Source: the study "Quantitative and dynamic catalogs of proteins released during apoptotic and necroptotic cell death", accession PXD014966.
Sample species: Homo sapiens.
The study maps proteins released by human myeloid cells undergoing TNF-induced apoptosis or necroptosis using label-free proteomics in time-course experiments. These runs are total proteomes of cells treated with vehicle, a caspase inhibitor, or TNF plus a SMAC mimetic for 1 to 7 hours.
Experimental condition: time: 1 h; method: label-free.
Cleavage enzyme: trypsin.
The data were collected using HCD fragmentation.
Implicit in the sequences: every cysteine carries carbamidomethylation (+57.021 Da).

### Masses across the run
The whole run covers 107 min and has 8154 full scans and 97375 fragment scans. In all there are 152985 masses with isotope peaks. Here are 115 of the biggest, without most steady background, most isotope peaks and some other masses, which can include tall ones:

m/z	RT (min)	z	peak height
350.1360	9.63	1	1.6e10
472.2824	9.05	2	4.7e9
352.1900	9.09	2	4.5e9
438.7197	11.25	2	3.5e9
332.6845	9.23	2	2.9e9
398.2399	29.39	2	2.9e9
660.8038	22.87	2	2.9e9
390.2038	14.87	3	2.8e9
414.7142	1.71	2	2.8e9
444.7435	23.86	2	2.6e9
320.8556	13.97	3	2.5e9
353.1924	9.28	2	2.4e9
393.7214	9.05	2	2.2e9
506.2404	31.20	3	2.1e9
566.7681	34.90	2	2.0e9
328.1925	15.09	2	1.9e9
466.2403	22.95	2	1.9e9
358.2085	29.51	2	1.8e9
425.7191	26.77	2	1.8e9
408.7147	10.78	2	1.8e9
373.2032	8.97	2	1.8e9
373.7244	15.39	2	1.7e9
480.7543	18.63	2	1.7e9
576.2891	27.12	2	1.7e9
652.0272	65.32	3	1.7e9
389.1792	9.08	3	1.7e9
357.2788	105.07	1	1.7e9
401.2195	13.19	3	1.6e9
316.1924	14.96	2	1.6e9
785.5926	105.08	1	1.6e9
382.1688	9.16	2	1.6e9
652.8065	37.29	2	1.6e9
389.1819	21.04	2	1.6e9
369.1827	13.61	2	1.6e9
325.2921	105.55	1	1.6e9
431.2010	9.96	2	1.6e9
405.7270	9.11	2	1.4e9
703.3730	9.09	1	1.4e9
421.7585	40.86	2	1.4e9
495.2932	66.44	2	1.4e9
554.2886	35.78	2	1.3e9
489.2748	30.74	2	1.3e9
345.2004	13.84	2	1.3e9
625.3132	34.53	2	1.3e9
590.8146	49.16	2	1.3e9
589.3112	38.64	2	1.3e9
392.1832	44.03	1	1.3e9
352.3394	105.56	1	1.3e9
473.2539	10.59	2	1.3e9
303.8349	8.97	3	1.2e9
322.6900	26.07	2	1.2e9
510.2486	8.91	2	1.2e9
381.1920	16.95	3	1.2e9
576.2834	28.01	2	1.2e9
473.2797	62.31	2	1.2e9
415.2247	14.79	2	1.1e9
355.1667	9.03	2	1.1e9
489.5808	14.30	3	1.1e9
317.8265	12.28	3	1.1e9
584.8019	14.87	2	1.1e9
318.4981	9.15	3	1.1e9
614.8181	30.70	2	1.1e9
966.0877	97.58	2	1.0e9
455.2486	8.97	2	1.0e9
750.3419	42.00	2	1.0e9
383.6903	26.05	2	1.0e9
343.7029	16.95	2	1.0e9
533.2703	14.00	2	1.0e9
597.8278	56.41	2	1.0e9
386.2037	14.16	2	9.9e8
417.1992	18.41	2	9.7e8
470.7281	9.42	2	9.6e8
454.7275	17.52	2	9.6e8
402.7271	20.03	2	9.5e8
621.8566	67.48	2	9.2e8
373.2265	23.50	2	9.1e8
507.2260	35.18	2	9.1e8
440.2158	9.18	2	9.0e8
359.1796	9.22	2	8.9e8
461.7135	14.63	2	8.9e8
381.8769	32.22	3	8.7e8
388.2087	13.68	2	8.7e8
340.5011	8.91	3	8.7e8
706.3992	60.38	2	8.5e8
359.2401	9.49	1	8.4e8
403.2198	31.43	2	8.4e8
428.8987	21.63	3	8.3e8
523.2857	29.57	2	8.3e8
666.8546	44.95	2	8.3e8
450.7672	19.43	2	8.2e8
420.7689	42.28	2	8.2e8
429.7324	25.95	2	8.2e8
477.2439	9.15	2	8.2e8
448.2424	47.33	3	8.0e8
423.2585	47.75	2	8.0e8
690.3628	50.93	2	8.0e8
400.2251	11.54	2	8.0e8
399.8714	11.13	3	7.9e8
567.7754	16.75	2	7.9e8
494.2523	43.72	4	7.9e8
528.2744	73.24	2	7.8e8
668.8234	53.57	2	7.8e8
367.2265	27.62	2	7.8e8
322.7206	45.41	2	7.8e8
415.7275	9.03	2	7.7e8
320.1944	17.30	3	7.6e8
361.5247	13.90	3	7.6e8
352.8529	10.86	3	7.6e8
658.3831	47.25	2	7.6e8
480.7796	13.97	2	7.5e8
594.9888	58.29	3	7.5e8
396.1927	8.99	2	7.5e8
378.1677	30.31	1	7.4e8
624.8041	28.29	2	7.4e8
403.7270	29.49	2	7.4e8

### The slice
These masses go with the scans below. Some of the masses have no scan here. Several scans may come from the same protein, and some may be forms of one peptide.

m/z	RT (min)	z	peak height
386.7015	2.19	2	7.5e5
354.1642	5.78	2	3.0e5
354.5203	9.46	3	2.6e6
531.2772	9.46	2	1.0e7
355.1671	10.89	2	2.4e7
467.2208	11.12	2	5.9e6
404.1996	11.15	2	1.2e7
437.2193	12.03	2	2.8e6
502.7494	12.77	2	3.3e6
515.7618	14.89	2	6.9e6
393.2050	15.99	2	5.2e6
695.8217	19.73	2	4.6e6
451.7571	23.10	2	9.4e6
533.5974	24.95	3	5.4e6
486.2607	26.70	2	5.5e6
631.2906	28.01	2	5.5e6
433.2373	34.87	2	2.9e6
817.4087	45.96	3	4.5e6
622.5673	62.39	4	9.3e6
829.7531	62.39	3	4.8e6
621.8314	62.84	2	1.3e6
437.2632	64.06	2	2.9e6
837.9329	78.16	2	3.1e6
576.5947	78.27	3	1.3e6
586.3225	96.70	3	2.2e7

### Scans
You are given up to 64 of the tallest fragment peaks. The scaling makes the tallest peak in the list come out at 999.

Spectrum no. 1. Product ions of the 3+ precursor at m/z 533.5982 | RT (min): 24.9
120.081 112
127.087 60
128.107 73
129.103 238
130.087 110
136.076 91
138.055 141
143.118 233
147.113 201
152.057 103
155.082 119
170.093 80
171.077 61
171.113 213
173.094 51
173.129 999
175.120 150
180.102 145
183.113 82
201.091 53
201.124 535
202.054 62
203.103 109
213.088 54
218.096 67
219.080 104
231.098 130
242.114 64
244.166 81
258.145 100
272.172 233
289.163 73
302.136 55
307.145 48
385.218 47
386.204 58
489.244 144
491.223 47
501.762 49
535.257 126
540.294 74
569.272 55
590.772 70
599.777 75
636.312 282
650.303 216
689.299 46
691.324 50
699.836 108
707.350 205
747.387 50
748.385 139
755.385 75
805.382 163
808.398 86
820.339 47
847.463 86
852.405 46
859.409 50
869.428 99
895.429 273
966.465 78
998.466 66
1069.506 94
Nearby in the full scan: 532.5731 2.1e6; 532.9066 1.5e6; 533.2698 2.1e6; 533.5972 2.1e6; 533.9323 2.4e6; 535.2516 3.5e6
Proposed sequence: SLVTEAENSQHQQK
Chance of being right: 0.99
Fragment ions: 129.103 -> y(1)-H2O | 130.087 -> y(1)-NH3 | 147.113 -> y(1) | 173.129 -> a(2) | 183.113 -> b(2)-H2O | 201.124 -> b(2) | 203.103 -> int. TE-CO | 213.088 -> int. TE-H2O | 231.098 -> int. TE | 258.145 -> y(2)-NH3 | 302.136 -> int. TEA | 385.218 -> y(3)-H2O | 386.204 -> y(3)-NH3 | 491.223 -> y(8)-NH3^2 | 535.257 -> y(9)^2 | 540.294 -> y(4) | 590.772 -> y(10)-H2O^2 | 599.777 -> y(10)^2 | 650.303 -> y(11)^2 | 691.324 -> y(12)-NH3^2 | 699.836 -> y(12)^2 | 755.385 -> y(6) | 852.405 -> y(7)-NH3 | 869.428 -> y(7) | 998.466 -> y(8) | 1069.506 -> y(9)

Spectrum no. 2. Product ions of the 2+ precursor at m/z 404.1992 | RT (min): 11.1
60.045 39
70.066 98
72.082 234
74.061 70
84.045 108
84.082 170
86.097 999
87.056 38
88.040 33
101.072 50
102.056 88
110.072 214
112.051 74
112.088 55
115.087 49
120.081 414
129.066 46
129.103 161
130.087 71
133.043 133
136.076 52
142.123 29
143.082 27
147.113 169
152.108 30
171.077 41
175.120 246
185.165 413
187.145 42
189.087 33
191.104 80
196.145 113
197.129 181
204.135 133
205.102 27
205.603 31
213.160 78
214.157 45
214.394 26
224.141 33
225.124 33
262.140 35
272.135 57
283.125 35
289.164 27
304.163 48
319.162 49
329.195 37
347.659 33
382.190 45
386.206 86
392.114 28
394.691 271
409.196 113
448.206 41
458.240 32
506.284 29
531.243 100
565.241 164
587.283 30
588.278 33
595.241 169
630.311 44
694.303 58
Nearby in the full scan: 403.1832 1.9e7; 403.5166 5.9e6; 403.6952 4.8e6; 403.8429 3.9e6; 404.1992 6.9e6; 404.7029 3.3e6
Proposed sequence: LVM[Oxidation]EDGK
Chance of being right: 0.99
Fragment ions: 72.082 -> imm(V) | 84.045 -> imm(E-H2O) | 84.082 -> imm(K-NH3) | 86.097 -> imm(L/I) | 88.040 -> imm(D) | 102.056 -> imm(E) | 129.103 -> y(1)-H2O | 130.087 -> y(1)-NH3 | 147.113 -> y(1) | 185.165 -> a(2) | 204.135 -> y(2) | 213.160 -> b(2) | 319.162 -> y(3) | 347.659 -> y(6)^2 | 392.114 -> int. M[Oxidation]ED | 448.206 -> y(4) | 531.243 -> y(5)-CH4SO | 595.241 -> y(5) | 630.311 -> y(6)-CH4SO | 694.303 -> y(6)

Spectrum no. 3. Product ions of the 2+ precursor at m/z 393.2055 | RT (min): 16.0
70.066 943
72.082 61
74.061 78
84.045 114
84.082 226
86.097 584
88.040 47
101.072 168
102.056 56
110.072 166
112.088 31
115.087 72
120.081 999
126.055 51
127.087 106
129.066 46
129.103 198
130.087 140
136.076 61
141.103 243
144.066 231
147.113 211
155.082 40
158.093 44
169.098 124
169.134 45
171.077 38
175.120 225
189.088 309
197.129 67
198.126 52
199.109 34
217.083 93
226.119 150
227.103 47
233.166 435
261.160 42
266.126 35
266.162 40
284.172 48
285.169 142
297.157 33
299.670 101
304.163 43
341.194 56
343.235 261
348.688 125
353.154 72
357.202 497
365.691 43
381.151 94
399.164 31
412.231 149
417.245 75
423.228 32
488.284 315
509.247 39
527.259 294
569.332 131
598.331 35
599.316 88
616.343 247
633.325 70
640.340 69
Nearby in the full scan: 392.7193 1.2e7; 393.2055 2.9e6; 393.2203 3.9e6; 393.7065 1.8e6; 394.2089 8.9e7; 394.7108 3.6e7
Proposed sequence: DTPEPVK
Chance of being right: 0.55
Fragment ions: 70.066 -> imm(P) | 72.082 -> imm(V) | 74.061 -> imm(T) | 84.045 -> imm(E-H2O) | 84.082 -> imm(K-NH3) | 88.040 -> a(1) | 102.056 -> imm(E) | 129.103 -> y(1)-H2O | 130.087 -> y(1)-NH3 | 147.113 -> y(1) | 189.088 -> a(2) | 217.083 -> b(2) | 285.169 -> y(5)^2 | 343.235 -> y(3) | 423.228 -> int. PEPV | 569.332 -> y(5)

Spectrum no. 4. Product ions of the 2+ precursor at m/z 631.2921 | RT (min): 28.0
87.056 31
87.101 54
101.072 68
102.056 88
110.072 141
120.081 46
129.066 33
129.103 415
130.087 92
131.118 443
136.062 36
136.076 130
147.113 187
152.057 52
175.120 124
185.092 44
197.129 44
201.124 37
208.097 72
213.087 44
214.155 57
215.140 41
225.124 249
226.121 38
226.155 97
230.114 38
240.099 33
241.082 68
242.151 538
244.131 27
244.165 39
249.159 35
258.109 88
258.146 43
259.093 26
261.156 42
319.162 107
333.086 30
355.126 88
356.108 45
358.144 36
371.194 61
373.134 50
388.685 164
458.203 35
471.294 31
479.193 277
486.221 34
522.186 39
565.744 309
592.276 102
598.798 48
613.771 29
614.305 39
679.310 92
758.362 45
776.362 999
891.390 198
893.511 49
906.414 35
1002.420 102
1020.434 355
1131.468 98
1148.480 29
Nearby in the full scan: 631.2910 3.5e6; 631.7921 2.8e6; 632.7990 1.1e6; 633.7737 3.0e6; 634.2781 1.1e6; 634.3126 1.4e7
Proposed sequence: IQEDPSLCGDK
Chance of being right: 0.99
Fragment ions: 101.072 -> imm(Q) | 102.056 -> imm(E) | 129.103 -> y(1)-H2O | 130.087 -> y(1)-NH3 | 147.113 -> y(1) | 185.092 -> int. PS | 201.124 -> int. SL | 213.087 -> int. DP | 214.155 -> a(2) | 225.124 -> b(2)-NH3 | 230.114 -> int. QE-CO | 240.099 -> int. QE-H2O | 242.151 -> b(2) | 244.131 -> y(2)-H2O | 258.109 -> int. QE | 319.162 -> y(3) | 333.086 -> int. CGD | 355.126 -> int. QED-H2O | 371.194 -> b(3) | 373.134 -> int. QED | 388.685 -> y(7)^2 | 479.193 -> y(4) | 486.221 -> b(4) | 565.744 -> y(10)-H2O^2 | 592.276 -> y(5) | 679.310 -> y(6) | 776.362 -> y(7) | 891.390 -> y(8) | 1002.420 -> y(9)-H2O | 1020.434 -> y(9) | 1131.468 -> y(10)-NH3

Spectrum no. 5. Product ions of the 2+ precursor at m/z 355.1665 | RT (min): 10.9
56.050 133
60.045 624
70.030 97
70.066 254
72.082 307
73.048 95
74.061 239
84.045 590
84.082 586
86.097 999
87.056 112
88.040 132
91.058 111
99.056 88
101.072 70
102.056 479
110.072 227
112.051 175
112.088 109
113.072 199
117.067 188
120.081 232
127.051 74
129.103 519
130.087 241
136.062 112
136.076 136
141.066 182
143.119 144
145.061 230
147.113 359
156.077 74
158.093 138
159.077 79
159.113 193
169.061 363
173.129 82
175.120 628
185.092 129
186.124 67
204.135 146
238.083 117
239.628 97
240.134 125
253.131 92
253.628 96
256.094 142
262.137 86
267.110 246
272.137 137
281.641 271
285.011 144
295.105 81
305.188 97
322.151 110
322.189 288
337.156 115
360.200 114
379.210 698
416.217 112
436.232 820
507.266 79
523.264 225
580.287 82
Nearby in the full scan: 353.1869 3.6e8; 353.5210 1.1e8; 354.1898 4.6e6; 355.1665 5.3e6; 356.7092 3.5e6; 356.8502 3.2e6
Proposed sequence: EGSGGFR
Chance of being right: 0.99
Fragment ions: 60.045 -> imm(S) | 84.045 -> imm(E-H2O) | 102.056 -> a(1) | 112.088 -> imm(R-NH3) | 120.081 -> imm(F) | 158.093 -> y(1)-NH3 | 159.077 -> a(2) | 169.061 -> b(2)-H2O | 175.120 -> y(1) | 253.131 -> y(5)-H2O^2 | 256.094 -> b(3)-H2O | 262.137 -> y(5)^2 | 281.641 -> y(6)-H2O^2 | 322.189 -> y(2) | 379.210 -> y(3) | 436.232 -> y(4) | 523.264 -> y(5) | 580.287 -> y(6)

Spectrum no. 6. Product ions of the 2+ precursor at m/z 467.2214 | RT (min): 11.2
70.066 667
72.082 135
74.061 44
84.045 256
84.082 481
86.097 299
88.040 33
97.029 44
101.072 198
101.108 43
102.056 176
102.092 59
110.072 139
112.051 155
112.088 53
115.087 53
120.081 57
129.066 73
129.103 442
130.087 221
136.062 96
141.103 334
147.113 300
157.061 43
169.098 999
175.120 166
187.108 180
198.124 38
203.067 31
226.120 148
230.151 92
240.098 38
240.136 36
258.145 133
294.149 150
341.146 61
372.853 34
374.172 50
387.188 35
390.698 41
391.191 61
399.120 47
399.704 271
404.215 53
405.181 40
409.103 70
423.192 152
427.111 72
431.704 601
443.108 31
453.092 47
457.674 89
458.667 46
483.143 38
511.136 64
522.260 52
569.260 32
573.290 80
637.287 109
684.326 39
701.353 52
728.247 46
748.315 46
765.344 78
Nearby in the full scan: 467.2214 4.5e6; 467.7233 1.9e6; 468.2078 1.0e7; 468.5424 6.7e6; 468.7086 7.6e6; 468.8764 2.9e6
Proposed sequence: APQDVEM[Oxidation]K
Chance of being right: 0.99
Fragment ions: 70.066 -> imm(P) | 72.082 -> imm(V) | 84.045 -> imm(E-H2O) | 84.082 -> imm(K-NH3) | 88.040 -> imm(D) | 101.072 -> imm(Q) | 101.108 -> imm(K) | 102.056 -> imm(E) | 129.103 -> y(1)-H2O | 130.087 -> y(1)-NH3 | 141.103 -> a(2) | 147.113 -> y(1) | 169.098 -> b(2) | 198.124 -> int. PQ-CO | 226.120 -> int. PQ | 230.151 -> y(2)-CH4SO | 294.149 -> y(2) | 341.146 -> int. PQD | 374.172 -> y(6)-H2O^2 | 399.704 -> y(7)-CH4SO^2 | 405.181 -> y(3)-H2O | 423.192 -> y(3) | 431.704 -> y(7)^2 | 522.260 -> y(4) | 569.260 -> int. PQDVE | 573.290 -> y(5)-CH4SO | 637.287 -> y(5) | 701.353 -> y(6)-CH4SO | 748.315 -> y(6)-NH3 | 765.344 -> y(6)

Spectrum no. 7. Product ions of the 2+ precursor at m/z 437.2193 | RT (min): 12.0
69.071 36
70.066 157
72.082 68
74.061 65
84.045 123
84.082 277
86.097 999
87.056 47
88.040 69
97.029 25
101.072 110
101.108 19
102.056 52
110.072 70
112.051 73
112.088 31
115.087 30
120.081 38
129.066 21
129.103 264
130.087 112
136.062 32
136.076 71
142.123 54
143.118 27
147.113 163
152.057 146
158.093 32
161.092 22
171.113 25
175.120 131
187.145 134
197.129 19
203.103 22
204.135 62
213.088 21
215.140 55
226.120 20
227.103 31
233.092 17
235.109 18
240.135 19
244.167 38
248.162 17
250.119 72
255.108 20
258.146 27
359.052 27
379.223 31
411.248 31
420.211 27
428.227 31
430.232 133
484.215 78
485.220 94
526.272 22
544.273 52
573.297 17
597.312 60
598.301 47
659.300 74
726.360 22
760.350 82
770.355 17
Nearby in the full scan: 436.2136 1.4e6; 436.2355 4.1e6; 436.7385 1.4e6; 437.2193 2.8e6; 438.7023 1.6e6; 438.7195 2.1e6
Proposed sequence: ITDNPEGK
Chance of being right: 0.99
Fragment ions: 70.066 -> imm(P) | 74.061 -> imm(T) | 84.045 -> imm(E-H2O) | 84.082 -> imm(K-NH3) | 86.097 -> imm(L/I) | 87.056 -> imm(N) | 88.040 -> imm(D) | 101.108 -> imm(K) | 102.056 -> imm(E) | 129.103 -> y(1)-H2O | 130.087 -> y(1)-NH3 | 147.113 -> y(1) | 187.145 -> a(2) | 197.129 -> b(2)-H2O | 204.135 -> y(2) | 215.140 -> b(2) | 227.103 -> int. PE | 430.232 -> y(4) | 544.273 -> y(5) | 659.300 -> y(6) | 760.350 -> y(7)

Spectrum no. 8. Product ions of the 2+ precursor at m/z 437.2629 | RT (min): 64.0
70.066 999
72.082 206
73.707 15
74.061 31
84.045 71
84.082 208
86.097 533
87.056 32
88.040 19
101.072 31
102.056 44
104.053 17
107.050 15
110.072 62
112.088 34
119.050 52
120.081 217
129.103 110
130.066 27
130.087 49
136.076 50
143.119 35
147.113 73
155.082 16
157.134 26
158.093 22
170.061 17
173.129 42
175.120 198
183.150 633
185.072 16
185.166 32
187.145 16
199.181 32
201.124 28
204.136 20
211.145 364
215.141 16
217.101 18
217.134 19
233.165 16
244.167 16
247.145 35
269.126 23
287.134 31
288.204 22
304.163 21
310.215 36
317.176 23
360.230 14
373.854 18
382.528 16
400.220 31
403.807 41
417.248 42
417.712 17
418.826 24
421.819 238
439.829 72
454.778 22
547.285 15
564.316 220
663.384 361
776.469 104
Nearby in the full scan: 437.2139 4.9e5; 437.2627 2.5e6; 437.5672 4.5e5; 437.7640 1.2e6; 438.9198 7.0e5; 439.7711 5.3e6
Proposed sequence: PIVFIER
Chance of being right: 0.95
Fragment ions: 70.066 -> imm(P) | 72.082 -> imm(V) | 84.045 -> imm(E-H2O) | 86.097 -> imm(L/I) | 102.056 -> imm(E) | 112.088 -> imm(R-NH3) | 120.081 -> imm(F) | 158.093 -> y(1)-NH3 | 175.120 -> y(1) | 183.150 -> a(2) | 211.145 -> b(2) | 247.145 -> int. VF | 287.134 -> y(2)-NH3 | 304.163 -> y(2) | 310.215 -> b(3) | 360.230 -> int. IVF | 400.220 -> y(3)-NH3 | 417.248 -> y(3) | 547.285 -> y(4)-NH3 | 564.316 -> y(4) | 663.384 -> y(5) | 776.469 -> y(6)

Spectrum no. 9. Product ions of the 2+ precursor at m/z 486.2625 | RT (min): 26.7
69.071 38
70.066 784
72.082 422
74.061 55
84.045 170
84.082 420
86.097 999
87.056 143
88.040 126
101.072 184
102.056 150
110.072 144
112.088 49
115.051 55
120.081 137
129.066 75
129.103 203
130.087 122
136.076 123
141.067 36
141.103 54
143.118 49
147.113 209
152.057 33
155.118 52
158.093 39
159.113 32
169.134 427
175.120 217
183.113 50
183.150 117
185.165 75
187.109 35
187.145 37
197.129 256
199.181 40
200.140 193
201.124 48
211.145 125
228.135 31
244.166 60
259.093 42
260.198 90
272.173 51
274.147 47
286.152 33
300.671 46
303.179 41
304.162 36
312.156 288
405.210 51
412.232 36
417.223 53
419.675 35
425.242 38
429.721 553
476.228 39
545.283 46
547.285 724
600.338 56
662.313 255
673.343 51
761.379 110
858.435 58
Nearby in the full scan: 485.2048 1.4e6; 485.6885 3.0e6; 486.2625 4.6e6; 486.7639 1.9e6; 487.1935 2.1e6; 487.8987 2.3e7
Proposed sequence: IPVDPSTSR
Chance of being right: 0.99
Fragment ions: 70.066 -> imm(P) | 72.082 -> imm(V) | 74.061 -> imm(T) | 86.097 -> imm(L/I) | 88.040 -> imm(D) | 112.088 -> imm(R-NH3) | 158.093 -> y(1)-NH3 | 169.134 -> int. PV-CO | 175.120 -> y(1) | 183.150 -> a(2) | 197.129 -> int. PV | 211.145 -> b(2) | 274.147 -> y(5)^2 | 312.156 -> int. PVD | 425.242 -> b(4) | 429.721 -> y(8)^2 | 547.285 -> y(5) | 662.313 -> y(6) | 761.379 -> y(7) | 858.435 -> y(8)

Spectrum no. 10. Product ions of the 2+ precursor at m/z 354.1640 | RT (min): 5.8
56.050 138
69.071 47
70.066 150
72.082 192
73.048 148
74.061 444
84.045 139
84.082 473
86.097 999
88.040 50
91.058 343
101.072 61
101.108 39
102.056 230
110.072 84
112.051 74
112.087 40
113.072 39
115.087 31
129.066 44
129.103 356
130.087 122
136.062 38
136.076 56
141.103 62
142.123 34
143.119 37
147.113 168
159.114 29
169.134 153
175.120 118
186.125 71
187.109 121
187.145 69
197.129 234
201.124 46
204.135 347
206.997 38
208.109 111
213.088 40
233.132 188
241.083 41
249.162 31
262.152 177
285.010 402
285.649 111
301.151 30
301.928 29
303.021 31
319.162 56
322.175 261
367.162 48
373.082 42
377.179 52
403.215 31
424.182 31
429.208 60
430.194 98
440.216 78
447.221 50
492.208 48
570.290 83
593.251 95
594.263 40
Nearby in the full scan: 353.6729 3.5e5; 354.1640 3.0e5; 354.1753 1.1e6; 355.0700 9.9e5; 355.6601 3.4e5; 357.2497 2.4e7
Proposed sequence: TDATDGK
Chance of being right: 0.80
Fragment ions: 74.061 -> a(1) | 84.082 -> imm(K-NH3) | 88.040 -> imm(D) | 101.108 -> imm(K) | 129.103 -> y(1)-H2O | 130.087 -> y(1)-NH3 | 147.113 -> y(1) | 186.125 -> y(2)-H2O | 187.109 -> y(2)-NH3 | 204.135 -> y(2) | 301.151 -> y(3)-H2O | 319.162 -> y(3)

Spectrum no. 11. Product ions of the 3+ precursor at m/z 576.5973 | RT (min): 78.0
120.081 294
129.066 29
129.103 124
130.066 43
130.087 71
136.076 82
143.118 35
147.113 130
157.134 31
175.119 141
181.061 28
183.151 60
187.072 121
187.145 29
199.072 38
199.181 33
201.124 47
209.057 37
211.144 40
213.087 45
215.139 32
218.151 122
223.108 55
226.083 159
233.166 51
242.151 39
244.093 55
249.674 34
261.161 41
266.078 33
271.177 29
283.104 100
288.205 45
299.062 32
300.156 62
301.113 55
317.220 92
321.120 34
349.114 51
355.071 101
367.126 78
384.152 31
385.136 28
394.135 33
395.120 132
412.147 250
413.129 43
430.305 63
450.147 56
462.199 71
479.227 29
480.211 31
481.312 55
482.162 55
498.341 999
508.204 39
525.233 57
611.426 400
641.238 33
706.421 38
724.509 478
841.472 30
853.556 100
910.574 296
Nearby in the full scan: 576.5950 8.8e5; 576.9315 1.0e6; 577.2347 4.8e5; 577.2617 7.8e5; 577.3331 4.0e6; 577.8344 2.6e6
Proposed sequence: LQLDSPEDAEFIVAK + an iron(III) ion in place of three protons (+52.911 Da) (site open)
Chance of being right: 0.40
Fragment ions: 120.081 -> imm(F) | 129.103 -> y(1)-H2O | 130.087 -> y(1)-NH3 | 147.113 -> y(1) | 201.124 -> y(2)-NH3 | 218.151 -> y(2) | 242.151 -> b(2) | 317.220 -> y(3) | 430.305 -> y(4) | 706.421 -> y(6)

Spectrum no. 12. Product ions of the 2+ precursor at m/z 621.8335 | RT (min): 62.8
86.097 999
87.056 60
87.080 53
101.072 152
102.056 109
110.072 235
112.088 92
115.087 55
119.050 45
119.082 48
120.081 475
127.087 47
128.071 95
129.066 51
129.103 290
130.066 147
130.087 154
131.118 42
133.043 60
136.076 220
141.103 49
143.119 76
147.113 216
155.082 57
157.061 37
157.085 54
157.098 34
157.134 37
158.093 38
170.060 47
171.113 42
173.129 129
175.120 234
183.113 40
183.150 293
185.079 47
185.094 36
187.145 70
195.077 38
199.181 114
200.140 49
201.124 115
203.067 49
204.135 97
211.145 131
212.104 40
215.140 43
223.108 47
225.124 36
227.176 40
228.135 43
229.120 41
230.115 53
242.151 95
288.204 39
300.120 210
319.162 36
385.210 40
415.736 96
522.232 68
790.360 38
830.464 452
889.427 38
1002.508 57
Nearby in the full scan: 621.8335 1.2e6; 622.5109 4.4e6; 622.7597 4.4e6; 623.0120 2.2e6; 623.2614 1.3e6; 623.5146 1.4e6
Proposed sequence: SDPIPSELGSLK
Chance of being right: 0.90
Fragment ions: 86.097 -> imm(L/I) | 102.056 -> imm(E) | 129.103 -> y(1)-H2O | 130.087 -> y(1)-NH3 | 147.113 -> y(1) | 203.067 -> b(2) | 300.120 -> b(3) | 415.736 -> y(8)^2 | 830.464 -> y(8)

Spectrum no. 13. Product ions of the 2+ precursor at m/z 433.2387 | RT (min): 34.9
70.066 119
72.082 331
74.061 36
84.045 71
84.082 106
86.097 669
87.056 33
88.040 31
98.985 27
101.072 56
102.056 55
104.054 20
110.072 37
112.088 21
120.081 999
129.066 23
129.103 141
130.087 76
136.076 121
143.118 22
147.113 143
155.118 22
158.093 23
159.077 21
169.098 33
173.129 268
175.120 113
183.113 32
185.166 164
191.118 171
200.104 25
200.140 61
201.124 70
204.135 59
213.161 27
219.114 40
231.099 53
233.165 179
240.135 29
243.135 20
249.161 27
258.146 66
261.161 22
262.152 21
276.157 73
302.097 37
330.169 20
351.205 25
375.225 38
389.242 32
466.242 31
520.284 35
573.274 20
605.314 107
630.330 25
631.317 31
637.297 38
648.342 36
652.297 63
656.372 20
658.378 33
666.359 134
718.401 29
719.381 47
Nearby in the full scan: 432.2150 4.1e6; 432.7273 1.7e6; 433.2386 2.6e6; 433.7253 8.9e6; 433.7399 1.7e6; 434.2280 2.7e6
Proposed sequence: FITEVEK
Chance of being right: 0.75
Fragment ions: 72.082 -> imm(V) | 74.061 -> imm(T) | 84.045 -> imm(E-H2O) | 84.082 -> imm(K-NH3) | 86.097 -> imm(L/I) | 102.056 -> imm(E) | 120.081 -> imm(F) | 129.103 -> y(1)-H2O | 130.087 -> y(1)-NH3 | 147.113 -> y(1) | 231.099 -> int. TE | 233.165 -> a(2) | 258.146 -> y(2)-H2O | 261.161 -> b(2) | 276.157 -> y(2) | 330.169 -> int. TEV | 375.225 -> y(3) | 605.314 -> y(5) | 718.401 -> y(6)

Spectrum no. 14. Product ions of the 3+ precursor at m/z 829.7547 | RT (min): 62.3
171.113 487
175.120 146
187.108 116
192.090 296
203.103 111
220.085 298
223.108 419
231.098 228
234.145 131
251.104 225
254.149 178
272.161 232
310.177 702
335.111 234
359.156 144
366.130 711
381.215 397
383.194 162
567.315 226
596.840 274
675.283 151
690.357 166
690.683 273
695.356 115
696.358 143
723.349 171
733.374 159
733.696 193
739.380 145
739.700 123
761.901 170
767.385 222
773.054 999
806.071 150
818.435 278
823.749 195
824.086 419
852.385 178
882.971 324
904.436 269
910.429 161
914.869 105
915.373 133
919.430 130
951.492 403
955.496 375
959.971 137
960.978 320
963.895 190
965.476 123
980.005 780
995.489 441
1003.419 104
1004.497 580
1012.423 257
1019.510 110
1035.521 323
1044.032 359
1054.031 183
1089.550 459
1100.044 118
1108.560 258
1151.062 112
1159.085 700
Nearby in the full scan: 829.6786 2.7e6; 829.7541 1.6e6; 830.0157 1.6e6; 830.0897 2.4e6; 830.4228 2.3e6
Proposed sequence: AVTEQGHELSNEERNLLSVAYK
Chance of being right: 0.99
Fragment ions: 171.113 -> b(2) | 187.108 -> int. SV | 203.103 -> int. TE-CO | 231.098 -> int. TE | 254.149 -> b(3)-H2O | 272.161 -> b(3) | 310.177 -> y(2) | 359.156 -> int. TEQ | 381.215 -> y(3) | 383.194 -> b(4)-H2O | 567.315 -> y(5) | 596.840 -> y(10)^2 | 723.349 -> b(7) | 761.901 -> y(13)^2 | 773.054 -> y(20)^3 | 818.435 -> y(14)^2 | 823.749 -> parent-H2O^3 | 824.086 -> parent-NH3^3 | 852.385 -> b(8) | 882.971 -> y(15)^2 | 904.436 -> b(16)^2 | 951.492 -> y(16)^2 | 960.978 -> b(17)^2 | 965.476 -> b(9) | 980.005 -> y(17)^2 | 995.489 -> b(18)-H2O^2 | 1004.497 -> b(18)^2 | 1035.521 -> y(18)-NH3^2 | 1044.032 -> y(18)^2 | 1054.031 -> b(19)^2 | 1089.550 -> b(20)^2 | 1100.044 -> y(19)-NH3^2 | 1108.560 -> y(19)^2 | 1159.085 -> y(20)^2

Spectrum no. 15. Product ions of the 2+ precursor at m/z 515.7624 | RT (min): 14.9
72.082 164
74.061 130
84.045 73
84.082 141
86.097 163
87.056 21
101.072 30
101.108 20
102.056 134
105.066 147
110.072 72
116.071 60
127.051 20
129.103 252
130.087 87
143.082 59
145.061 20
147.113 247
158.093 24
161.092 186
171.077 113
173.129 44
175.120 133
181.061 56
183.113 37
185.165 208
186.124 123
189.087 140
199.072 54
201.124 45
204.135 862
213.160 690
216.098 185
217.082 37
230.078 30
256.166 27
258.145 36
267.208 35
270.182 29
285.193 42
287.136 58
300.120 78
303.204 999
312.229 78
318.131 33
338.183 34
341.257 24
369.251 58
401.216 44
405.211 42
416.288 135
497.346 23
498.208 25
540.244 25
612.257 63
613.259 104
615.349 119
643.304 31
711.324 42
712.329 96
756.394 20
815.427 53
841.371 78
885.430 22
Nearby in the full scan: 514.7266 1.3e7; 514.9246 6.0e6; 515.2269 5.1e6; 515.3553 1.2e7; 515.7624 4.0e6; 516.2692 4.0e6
Proposed sequence: SQAEPLSGNK
Chance of being right: 0.90
Fragment ions: 84.045 -> imm(E-H2O) | 84.082 -> imm(K-NH3) | 86.097 -> imm(L/I) | 87.056 -> imm(N) | 101.072 -> imm(Q) | 101.108 -> imm(K) | 102.056 -> imm(E) | 129.103 -> y(1)-H2O | 130.087 -> y(1)-NH3 | 147.113 -> y(1) | 199.072 -> b(2)-NH3 | 216.098 -> b(2) | 287.136 -> b(3) | 405.211 -> y(4) | 615.349 -> y(6) | 815.427 -> y(8)

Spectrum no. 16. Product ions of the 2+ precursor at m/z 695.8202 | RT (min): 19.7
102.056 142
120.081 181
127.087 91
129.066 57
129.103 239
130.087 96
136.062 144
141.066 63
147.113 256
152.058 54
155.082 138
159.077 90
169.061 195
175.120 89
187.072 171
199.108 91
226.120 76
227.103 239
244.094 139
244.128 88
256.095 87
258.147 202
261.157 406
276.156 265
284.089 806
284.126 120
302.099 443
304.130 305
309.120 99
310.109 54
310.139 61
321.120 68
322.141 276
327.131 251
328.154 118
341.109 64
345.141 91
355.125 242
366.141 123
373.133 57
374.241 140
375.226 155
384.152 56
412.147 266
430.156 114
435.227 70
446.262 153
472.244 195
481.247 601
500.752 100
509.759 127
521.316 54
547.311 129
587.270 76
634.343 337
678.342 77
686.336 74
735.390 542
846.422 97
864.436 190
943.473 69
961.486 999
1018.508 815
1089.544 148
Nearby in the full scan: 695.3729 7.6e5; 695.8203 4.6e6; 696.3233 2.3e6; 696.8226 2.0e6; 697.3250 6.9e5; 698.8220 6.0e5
Proposed sequence: EGDAGPETSTAVEK
Chance of being right: 0.99
Fragment ions: 102.056 -> a(1) | 127.087 -> int. GP-CO | 129.066 -> int. AG | 129.103 -> y(1)-H2O | 130.087 -> y(1)-NH3 | 147.113 -> y(1) | 155.082 -> int. GP | 159.077 -> a(2) | 169.061 -> b(2)-H2O | 187.072 -> b(2) | 199.108 -> int. PE-CO | 226.120 -> int. AGP | 227.103 -> int. PE | 244.094 -> int. GDA | 258.147 -> y(2)-H2O | 276.156 -> y(2) | 284.089 -> b(3)-H2O | 284.126 -> int. GPE | 302.099 -> b(3) | 310.139 -> int. PET-H2O | 328.154 -> int. PET | 345.141 -> a(4) | 355.125 -> b(4)-H2O | 373.133 -> b(4) | 375.226 -> y(3) | 412.147 -> b(5)-H2O | 430.156 -> b(5) | 446.262 -> y(4) | 472.244 -> y(9)-H2O^2 | 481.247 -> y(9)^2 | 500.752 -> y(10)-H2O^2 | 509.759 -> y(10)^2 | 547.311 -> y(5) | 587.270 -> int. PETSTA | 634.343 -> y(6) | 735.390 -> y(7) | 846.422 -> y(8)-H2O | 864.436 -> y(8) | 943.473 -> y(9)-H2O | 961.486 -> y(9) | 1018.508 -> y(10) | 1089.544 -> y(11)

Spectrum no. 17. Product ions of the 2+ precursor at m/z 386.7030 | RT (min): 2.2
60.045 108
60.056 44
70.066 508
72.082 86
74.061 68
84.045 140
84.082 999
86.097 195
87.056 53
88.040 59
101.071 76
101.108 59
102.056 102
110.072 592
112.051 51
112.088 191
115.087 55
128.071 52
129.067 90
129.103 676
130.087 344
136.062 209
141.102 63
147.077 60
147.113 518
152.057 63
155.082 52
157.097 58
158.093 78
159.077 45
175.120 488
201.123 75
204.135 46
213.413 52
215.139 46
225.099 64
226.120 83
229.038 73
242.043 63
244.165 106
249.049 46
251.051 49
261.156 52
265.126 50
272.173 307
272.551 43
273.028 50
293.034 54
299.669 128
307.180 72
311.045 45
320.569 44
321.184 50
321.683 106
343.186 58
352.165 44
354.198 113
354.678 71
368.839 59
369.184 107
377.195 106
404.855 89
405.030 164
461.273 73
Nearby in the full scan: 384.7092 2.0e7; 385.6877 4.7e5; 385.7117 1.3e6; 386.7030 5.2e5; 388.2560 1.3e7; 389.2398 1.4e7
Proposed sequence: SSHSLNK
Chance of being right: 0.99
Fragment ions: 60.045 -> a(1) | 84.082 -> imm(K-NH3) | 86.097 -> imm(L/I) | 87.056 -> imm(N) | 101.108 -> imm(K) | 110.072 -> imm(H) | 129.103 -> y(1)-H2O | 130.087 -> y(1)-NH3 | 147.077 -> a(2) | 147.113 -> y(1) | 261.156 -> y(2) | 299.669 -> y(5)^2 | 343.186 -> y(6)^2 | 461.273 -> y(4)

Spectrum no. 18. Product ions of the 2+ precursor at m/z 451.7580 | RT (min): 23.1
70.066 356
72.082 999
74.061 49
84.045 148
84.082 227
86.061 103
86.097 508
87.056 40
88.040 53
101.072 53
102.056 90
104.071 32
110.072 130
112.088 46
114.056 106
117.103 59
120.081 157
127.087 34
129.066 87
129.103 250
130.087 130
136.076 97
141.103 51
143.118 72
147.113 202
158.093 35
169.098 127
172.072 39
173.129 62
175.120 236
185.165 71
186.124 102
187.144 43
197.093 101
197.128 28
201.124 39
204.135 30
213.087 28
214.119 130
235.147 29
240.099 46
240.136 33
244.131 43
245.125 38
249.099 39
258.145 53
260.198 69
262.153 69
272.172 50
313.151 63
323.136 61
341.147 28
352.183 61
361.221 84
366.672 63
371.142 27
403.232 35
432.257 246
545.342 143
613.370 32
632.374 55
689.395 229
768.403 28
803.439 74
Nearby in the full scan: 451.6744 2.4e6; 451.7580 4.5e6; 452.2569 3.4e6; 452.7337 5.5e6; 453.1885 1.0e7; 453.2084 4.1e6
Proposed sequence: VNGSLAVSR
Chance of being right: 0.99
Fragment ions: 72.082 -> imm(V) | 86.097 -> imm(L/I) | 87.056 -> imm(N) | 112.088 -> imm(R-NH3) | 158.093 -> y(1)-NH3 | 172.072 -> int. NG | 173.129 -> int. SL-CO | 175.120 -> y(1) | 186.124 -> a(2) | 197.093 -> b(2)-NH3 | 201.124 -> int. SL | 214.119 -> b(2) | 240.136 -> int. GSL-H2O | 245.125 -> y(2)-NH3 | 258.145 -> int. GSL | 262.153 -> y(2) | 341.147 -> b(4)-NH3 | 361.221 -> y(3) | 432.257 -> y(4) | 545.342 -> y(5) | 632.374 -> y(6) | 689.395 -> y(7) | 803.439 -> y(8)

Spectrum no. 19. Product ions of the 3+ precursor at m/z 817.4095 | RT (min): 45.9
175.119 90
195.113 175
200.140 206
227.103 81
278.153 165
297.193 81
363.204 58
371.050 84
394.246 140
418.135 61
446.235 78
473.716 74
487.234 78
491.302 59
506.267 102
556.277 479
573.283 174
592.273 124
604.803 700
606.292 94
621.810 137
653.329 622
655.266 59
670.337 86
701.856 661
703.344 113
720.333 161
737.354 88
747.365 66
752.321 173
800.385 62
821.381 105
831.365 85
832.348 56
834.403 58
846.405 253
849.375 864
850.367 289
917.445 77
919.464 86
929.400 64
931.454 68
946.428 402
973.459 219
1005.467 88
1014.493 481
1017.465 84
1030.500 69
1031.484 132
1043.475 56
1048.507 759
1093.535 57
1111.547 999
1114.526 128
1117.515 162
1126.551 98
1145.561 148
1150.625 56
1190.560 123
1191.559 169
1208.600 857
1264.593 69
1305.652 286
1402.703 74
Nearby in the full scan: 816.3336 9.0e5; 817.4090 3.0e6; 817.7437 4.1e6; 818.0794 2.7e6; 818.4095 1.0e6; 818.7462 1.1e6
Proposed sequence: AKPPPGGGEQEPPPPPAPQDVEMK
Chance of being right: 0.99
Fragment ions: 195.113 -> int. PP | 200.140 -> b(2) | 227.103 -> int. EP | 278.153 -> y(2) | 297.193 -> b(3) | 363.204 -> int. PPPA | 394.246 -> b(4) | 491.302 -> b(5) | 506.267 -> y(4) | 556.277 -> y(10)^2 | 573.283 -> b(12)^2 | 604.803 -> y(11)^2 | 606.292 -> int. PPAPQD | 621.810 -> b(13)^2 | 653.329 -> y(12)^2 | 670.337 -> b(14)^2 | 701.856 -> y(13)^2 | 846.405 -> y(7) | 917.445 -> y(8) | 919.464 -> b(10) | 1014.493 -> y(9) | 1030.500 -> b(11)-H2O | 1031.484 -> b(11)-NH3 | 1048.507 -> b(11) | 1093.535 -> y(10)-H2O | 1111.547 -> y(10) | 1145.561 -> b(12) | 1208.600 -> y(11) | 1305.652 -> y(12) | 1402.703 -> y(13)

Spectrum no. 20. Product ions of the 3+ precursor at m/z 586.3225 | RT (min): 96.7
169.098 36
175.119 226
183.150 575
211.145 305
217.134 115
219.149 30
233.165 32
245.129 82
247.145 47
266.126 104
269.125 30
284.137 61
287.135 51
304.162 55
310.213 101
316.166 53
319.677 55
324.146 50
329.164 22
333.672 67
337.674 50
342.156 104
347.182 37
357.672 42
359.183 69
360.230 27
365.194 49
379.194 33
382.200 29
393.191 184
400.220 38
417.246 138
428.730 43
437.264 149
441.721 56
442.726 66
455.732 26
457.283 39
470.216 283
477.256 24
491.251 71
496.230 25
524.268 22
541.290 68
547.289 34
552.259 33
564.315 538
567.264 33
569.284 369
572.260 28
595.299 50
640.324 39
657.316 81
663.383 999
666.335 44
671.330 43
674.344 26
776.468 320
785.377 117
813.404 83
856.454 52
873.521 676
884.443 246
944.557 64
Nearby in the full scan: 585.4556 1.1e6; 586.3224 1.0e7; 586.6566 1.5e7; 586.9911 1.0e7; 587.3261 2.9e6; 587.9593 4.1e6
Compared with scan 8, this peptide measures about 883.43 Da heavier. Shared peaks include that scan's y(1), y(2), y(3), y(4), y(5) and y(6).
Proposed sequence: GFHQVPFAPIVFIER
Chance of being right: 0.99
Fragment ions: 169.098 -> int. AP | 175.119 -> y(1) | 183.150 -> int. PI-CO | 211.145 -> int. PI | 217.134 -> int. PF-CO | 219.149 -> int. VF-CO | 245.129 -> int. PF | 247.145 -> int. VF | 266.126 -> int. HQ | 287.135 -> y(2)-NH3 | 304.162 -> y(2) | 310.213 -> int. PIV | 316.166 -> int. PFA | 324.146 -> b(3)-H2O | 333.672 -> b(6)^2 | 342.156 -> b(3) | 360.230 -> int. IVF | 365.194 -> int. HQV | 400.220 -> y(3)-NH3 | 417.246 -> y(3) | 437.264 -> y(7)^2 | 442.726 -> b(8)^2 | 457.283 -> int. PIVF | 470.216 -> b(4) | 491.251 -> b(9)^2 | 541.290 -> a(5) | 547.289 -> y(4)-NH3 | 552.259 -> b(5)-NH3 | 564.315 -> y(4) | 569.284 -> b(5) | 663.383 -> y(5) | 666.335 -> b(6) | 776.468 -> y(6) | 813.404 -> b(7) | 856.454 -> a(8) | 873.521 -> y(7) | 884.443 -> b(8) | 944.557 -> y(8)

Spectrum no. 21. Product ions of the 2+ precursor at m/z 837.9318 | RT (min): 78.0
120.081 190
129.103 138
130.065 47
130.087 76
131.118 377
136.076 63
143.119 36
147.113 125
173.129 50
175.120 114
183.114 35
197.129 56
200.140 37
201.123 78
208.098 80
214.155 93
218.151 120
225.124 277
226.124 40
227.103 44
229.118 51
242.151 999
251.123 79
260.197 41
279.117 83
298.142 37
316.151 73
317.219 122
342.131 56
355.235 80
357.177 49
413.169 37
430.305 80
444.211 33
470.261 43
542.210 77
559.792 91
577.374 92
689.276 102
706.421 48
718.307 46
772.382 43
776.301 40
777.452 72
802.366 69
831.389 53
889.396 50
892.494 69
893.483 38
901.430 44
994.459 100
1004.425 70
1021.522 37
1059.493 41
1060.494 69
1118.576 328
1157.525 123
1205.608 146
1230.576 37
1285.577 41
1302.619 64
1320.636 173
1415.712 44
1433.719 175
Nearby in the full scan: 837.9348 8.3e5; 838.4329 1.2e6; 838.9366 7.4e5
Proposed sequence: LQLDSPEDAEFIVAK
Chance of being right: 0.99
Fragment ions: 120.081 -> imm(F) | 129.103 -> y(1)-H2O | 130.087 -> y(1)-NH3 | 147.113 -> y(1) | 200.140 -> y(2)-H2O | 201.123 -> y(2)-NH3 | 214.155 -> a(2) | 218.151 -> y(2) | 225.124 -> b(2)-NH3 | 227.103 -> int. PE | 229.118 -> int. LD | 242.151 -> b(2) | 298.142 -> int. LDS-H2O | 316.151 -> int. LDS | 317.219 -> y(3) | 342.131 -> int. PED | 355.235 -> b(3) | 357.177 -> int. QLD | 413.169 -> int. PEDA | 430.305 -> y(4) | 444.211 -> int. QLDS | 470.261 -> b(4) | 542.210 -> int. PEDAE | 559.792 -> y(10)^2 | 577.374 -> y(5) | 689.276 -> int. PEDAEF | 706.421 -> y(6) | 772.382 -> y(14)-H2O^2 | 777.452 -> y(7) | 1021.522 -> y(9) | 1118.576 -> y(10) | 1205.608 -> y(11) | 1302.619 -> y(12)-H2O | 1320.636 -> y(12) | 1415.712 -> y(13)-H2O | 1433.719 -> y(13)

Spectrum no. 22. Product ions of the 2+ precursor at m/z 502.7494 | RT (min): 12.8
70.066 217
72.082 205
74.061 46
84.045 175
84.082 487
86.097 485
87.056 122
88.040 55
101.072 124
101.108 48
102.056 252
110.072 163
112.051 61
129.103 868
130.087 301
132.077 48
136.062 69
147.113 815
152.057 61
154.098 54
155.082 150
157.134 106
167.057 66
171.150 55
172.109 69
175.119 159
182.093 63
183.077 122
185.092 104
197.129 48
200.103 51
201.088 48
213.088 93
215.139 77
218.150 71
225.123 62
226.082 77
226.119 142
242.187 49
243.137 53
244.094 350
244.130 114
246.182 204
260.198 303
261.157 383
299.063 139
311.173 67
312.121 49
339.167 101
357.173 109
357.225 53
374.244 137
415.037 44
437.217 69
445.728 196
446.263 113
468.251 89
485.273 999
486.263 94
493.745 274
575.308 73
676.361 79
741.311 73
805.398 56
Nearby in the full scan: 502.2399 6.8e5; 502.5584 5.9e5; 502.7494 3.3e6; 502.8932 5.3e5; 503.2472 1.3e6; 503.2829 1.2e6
Proposed sequence: QAETEAEVK
Chance of being right: 0.99
Fragment ions: 72.082 -> imm(V) | 74.061 -> imm(T) | 84.045 -> imm(E-H2O) | 84.082 -> imm(K-NH3) | 101.072 -> a(1) | 101.108 -> imm(K) | 102.056 -> imm(E) | 129.103 -> y(1)-H2O | 130.087 -> y(1)-NH3 | 147.113 -> y(1) | 172.109 -> a(2) | 182.093 -> b(2)-H2O | 183.077 -> b(2)-NH3 | 200.103 -> b(2) | 246.182 -> y(2) | 312.121 -> b(3)-NH3 | 446.263 -> y(4) | 493.745 -> parent-H2O^2 | 575.308 -> y(5) | 741.311 -> b(7)-H2O | 805.398 -> y(7)

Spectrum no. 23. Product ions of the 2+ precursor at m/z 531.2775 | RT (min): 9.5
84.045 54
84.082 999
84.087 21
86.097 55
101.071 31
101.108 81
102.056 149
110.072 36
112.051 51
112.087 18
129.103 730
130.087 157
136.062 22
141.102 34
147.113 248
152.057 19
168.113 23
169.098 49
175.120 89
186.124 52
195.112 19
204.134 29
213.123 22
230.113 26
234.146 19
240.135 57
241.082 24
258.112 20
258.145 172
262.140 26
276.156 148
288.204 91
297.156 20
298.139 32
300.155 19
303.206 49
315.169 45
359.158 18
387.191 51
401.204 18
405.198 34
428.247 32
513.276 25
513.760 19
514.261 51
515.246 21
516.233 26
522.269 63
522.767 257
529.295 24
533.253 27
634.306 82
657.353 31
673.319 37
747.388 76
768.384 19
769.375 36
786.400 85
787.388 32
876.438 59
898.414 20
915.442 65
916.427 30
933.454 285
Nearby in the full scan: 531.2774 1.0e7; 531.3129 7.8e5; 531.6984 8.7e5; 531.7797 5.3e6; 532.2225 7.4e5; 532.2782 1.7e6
Proposed sequence: KGELTQEEK
Chance of being right: 0.99
Fragment ions: 84.045 -> imm(E-H2O) | 84.082 -> imm(K-NH3) | 86.097 -> imm(L/I) | 101.071 -> imm(Q) | 101.108 -> a(1) | 102.056 -> imm(E) | 129.103 -> y(1)-H2O | 130.087 -> y(1)-NH3 | 147.113 -> y(1) | 168.113 -> b(2)-H2O | 169.098 -> b(2)-NH3 | 186.124 -> b(2) | 230.113 -> int. TQ | 258.145 -> y(2)-H2O | 276.156 -> y(2) | 297.156 -> b(3)-H2O | 298.139 -> b(3)-NH3 | 300.155 -> int. GEL | 315.169 -> b(3) | 359.158 -> int. TQE | 387.191 -> y(3)-H2O | 401.204 -> int. GELT | 405.198 -> y(3) | 428.247 -> b(4) | 515.246 -> y(4)-H2O | 516.233 -> y(4)-NH3 | 522.269 -> parent-H2O^2 | 522.767 -> parent-NH3^2 | 529.295 -> b(5) | 533.253 -> y(4) | 634.306 -> y(5) | 657.353 -> b(6) | 747.388 -> y(6) | 768.384 -> b(7)-H2O | 769.375 -> b(7)-NH3 | 786.400 -> b(7) | 876.438 -> y(7) | 898.414 -> b(8)-NH3 | 915.442 -> b(8) | 916.427 -> y(8)-NH3 | 933.454 -> y(8)

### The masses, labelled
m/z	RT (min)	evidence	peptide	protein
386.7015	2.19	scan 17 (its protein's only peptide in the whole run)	SSHSLNK	FRMD3 (rests on one peptide)
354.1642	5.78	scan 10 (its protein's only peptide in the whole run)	TDATDGK (uncertain)	MAP1B, if the peptide is right (rests on one peptide)
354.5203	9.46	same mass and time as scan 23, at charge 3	KGELTQEEK	ANKMY2
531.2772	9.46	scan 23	KGELTQEEK	ANKMY2
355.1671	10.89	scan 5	EGSGGFR	TSNAX
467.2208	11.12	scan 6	APQDVEM[Oxidation]K	PSMD3 (or a close relative)
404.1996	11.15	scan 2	LVM[Oxidation]EDGK	QARS1
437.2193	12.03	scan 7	ITDNPEGK	FYB1
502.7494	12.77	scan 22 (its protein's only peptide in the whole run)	QAETEAEVK	TGS1 (rests on one peptide)
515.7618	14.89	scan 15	SQAEPLSGNK	YLPM1
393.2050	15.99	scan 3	DTPEPVK (uncertain)	YLPM1, if the peptide is right
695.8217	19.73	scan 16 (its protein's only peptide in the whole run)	EGDAGPETSTAVEK	TMEM128 (rests on one peptide)
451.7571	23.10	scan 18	VNGSLAVSR	PPM1B (or a close relative)
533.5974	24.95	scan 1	SLVTEAENSQHQQK	EPB41
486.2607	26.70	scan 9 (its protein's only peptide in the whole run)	IPVDPSTSR	RUNX3 (rests on one peptide)
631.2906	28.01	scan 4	IQEDPSLCGDK	COMMD9
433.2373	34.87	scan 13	FITEVEK (uncertain)	YLPM1 (or a close relative), if the peptide is right
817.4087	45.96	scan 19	AKPPPGGGEQEPPPPPAPQDVEMK	PSMD3
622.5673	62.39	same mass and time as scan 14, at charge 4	AVTEQGHELSNEERNLLSVAYK	YWHAB
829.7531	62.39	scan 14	AVTEQGHELSNEERNLLSVAYK	YWHAB
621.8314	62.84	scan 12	SDPIPSELGSLK	LYST
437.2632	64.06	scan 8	PIVFIER	QARS1 (or a close relative)
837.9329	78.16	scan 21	LQLDSPEDAEFIVAK	PSMD3
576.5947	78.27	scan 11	LQLDSPEDAEFIVAK, carrying an iron(III) ion in place of three protons (+52.911 Da) at an undetermined site (only a guess)	PSMD3, if the peptide is right
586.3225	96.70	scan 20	GFHQVPFAPIVFIER	QARS1

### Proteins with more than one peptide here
- Scans 2, 8 and 20: 3 peptides of Glutamine--tRNA ligase (QARS1, P47897). These scans cover residues 406-412 and 602-616 of its 775 residues. 1 of the peptides could also come from a close relative.
- Scans 6, 19 and 21: 3 peptides of 26S proteasome non-ATPase regulatory subunit 3 (PSMD3, O43242). These scans cover residues 15-38 and 426-440 of its 534 residues. 1 of the peptides could also come from a close relative. Scan 11 may belong here too.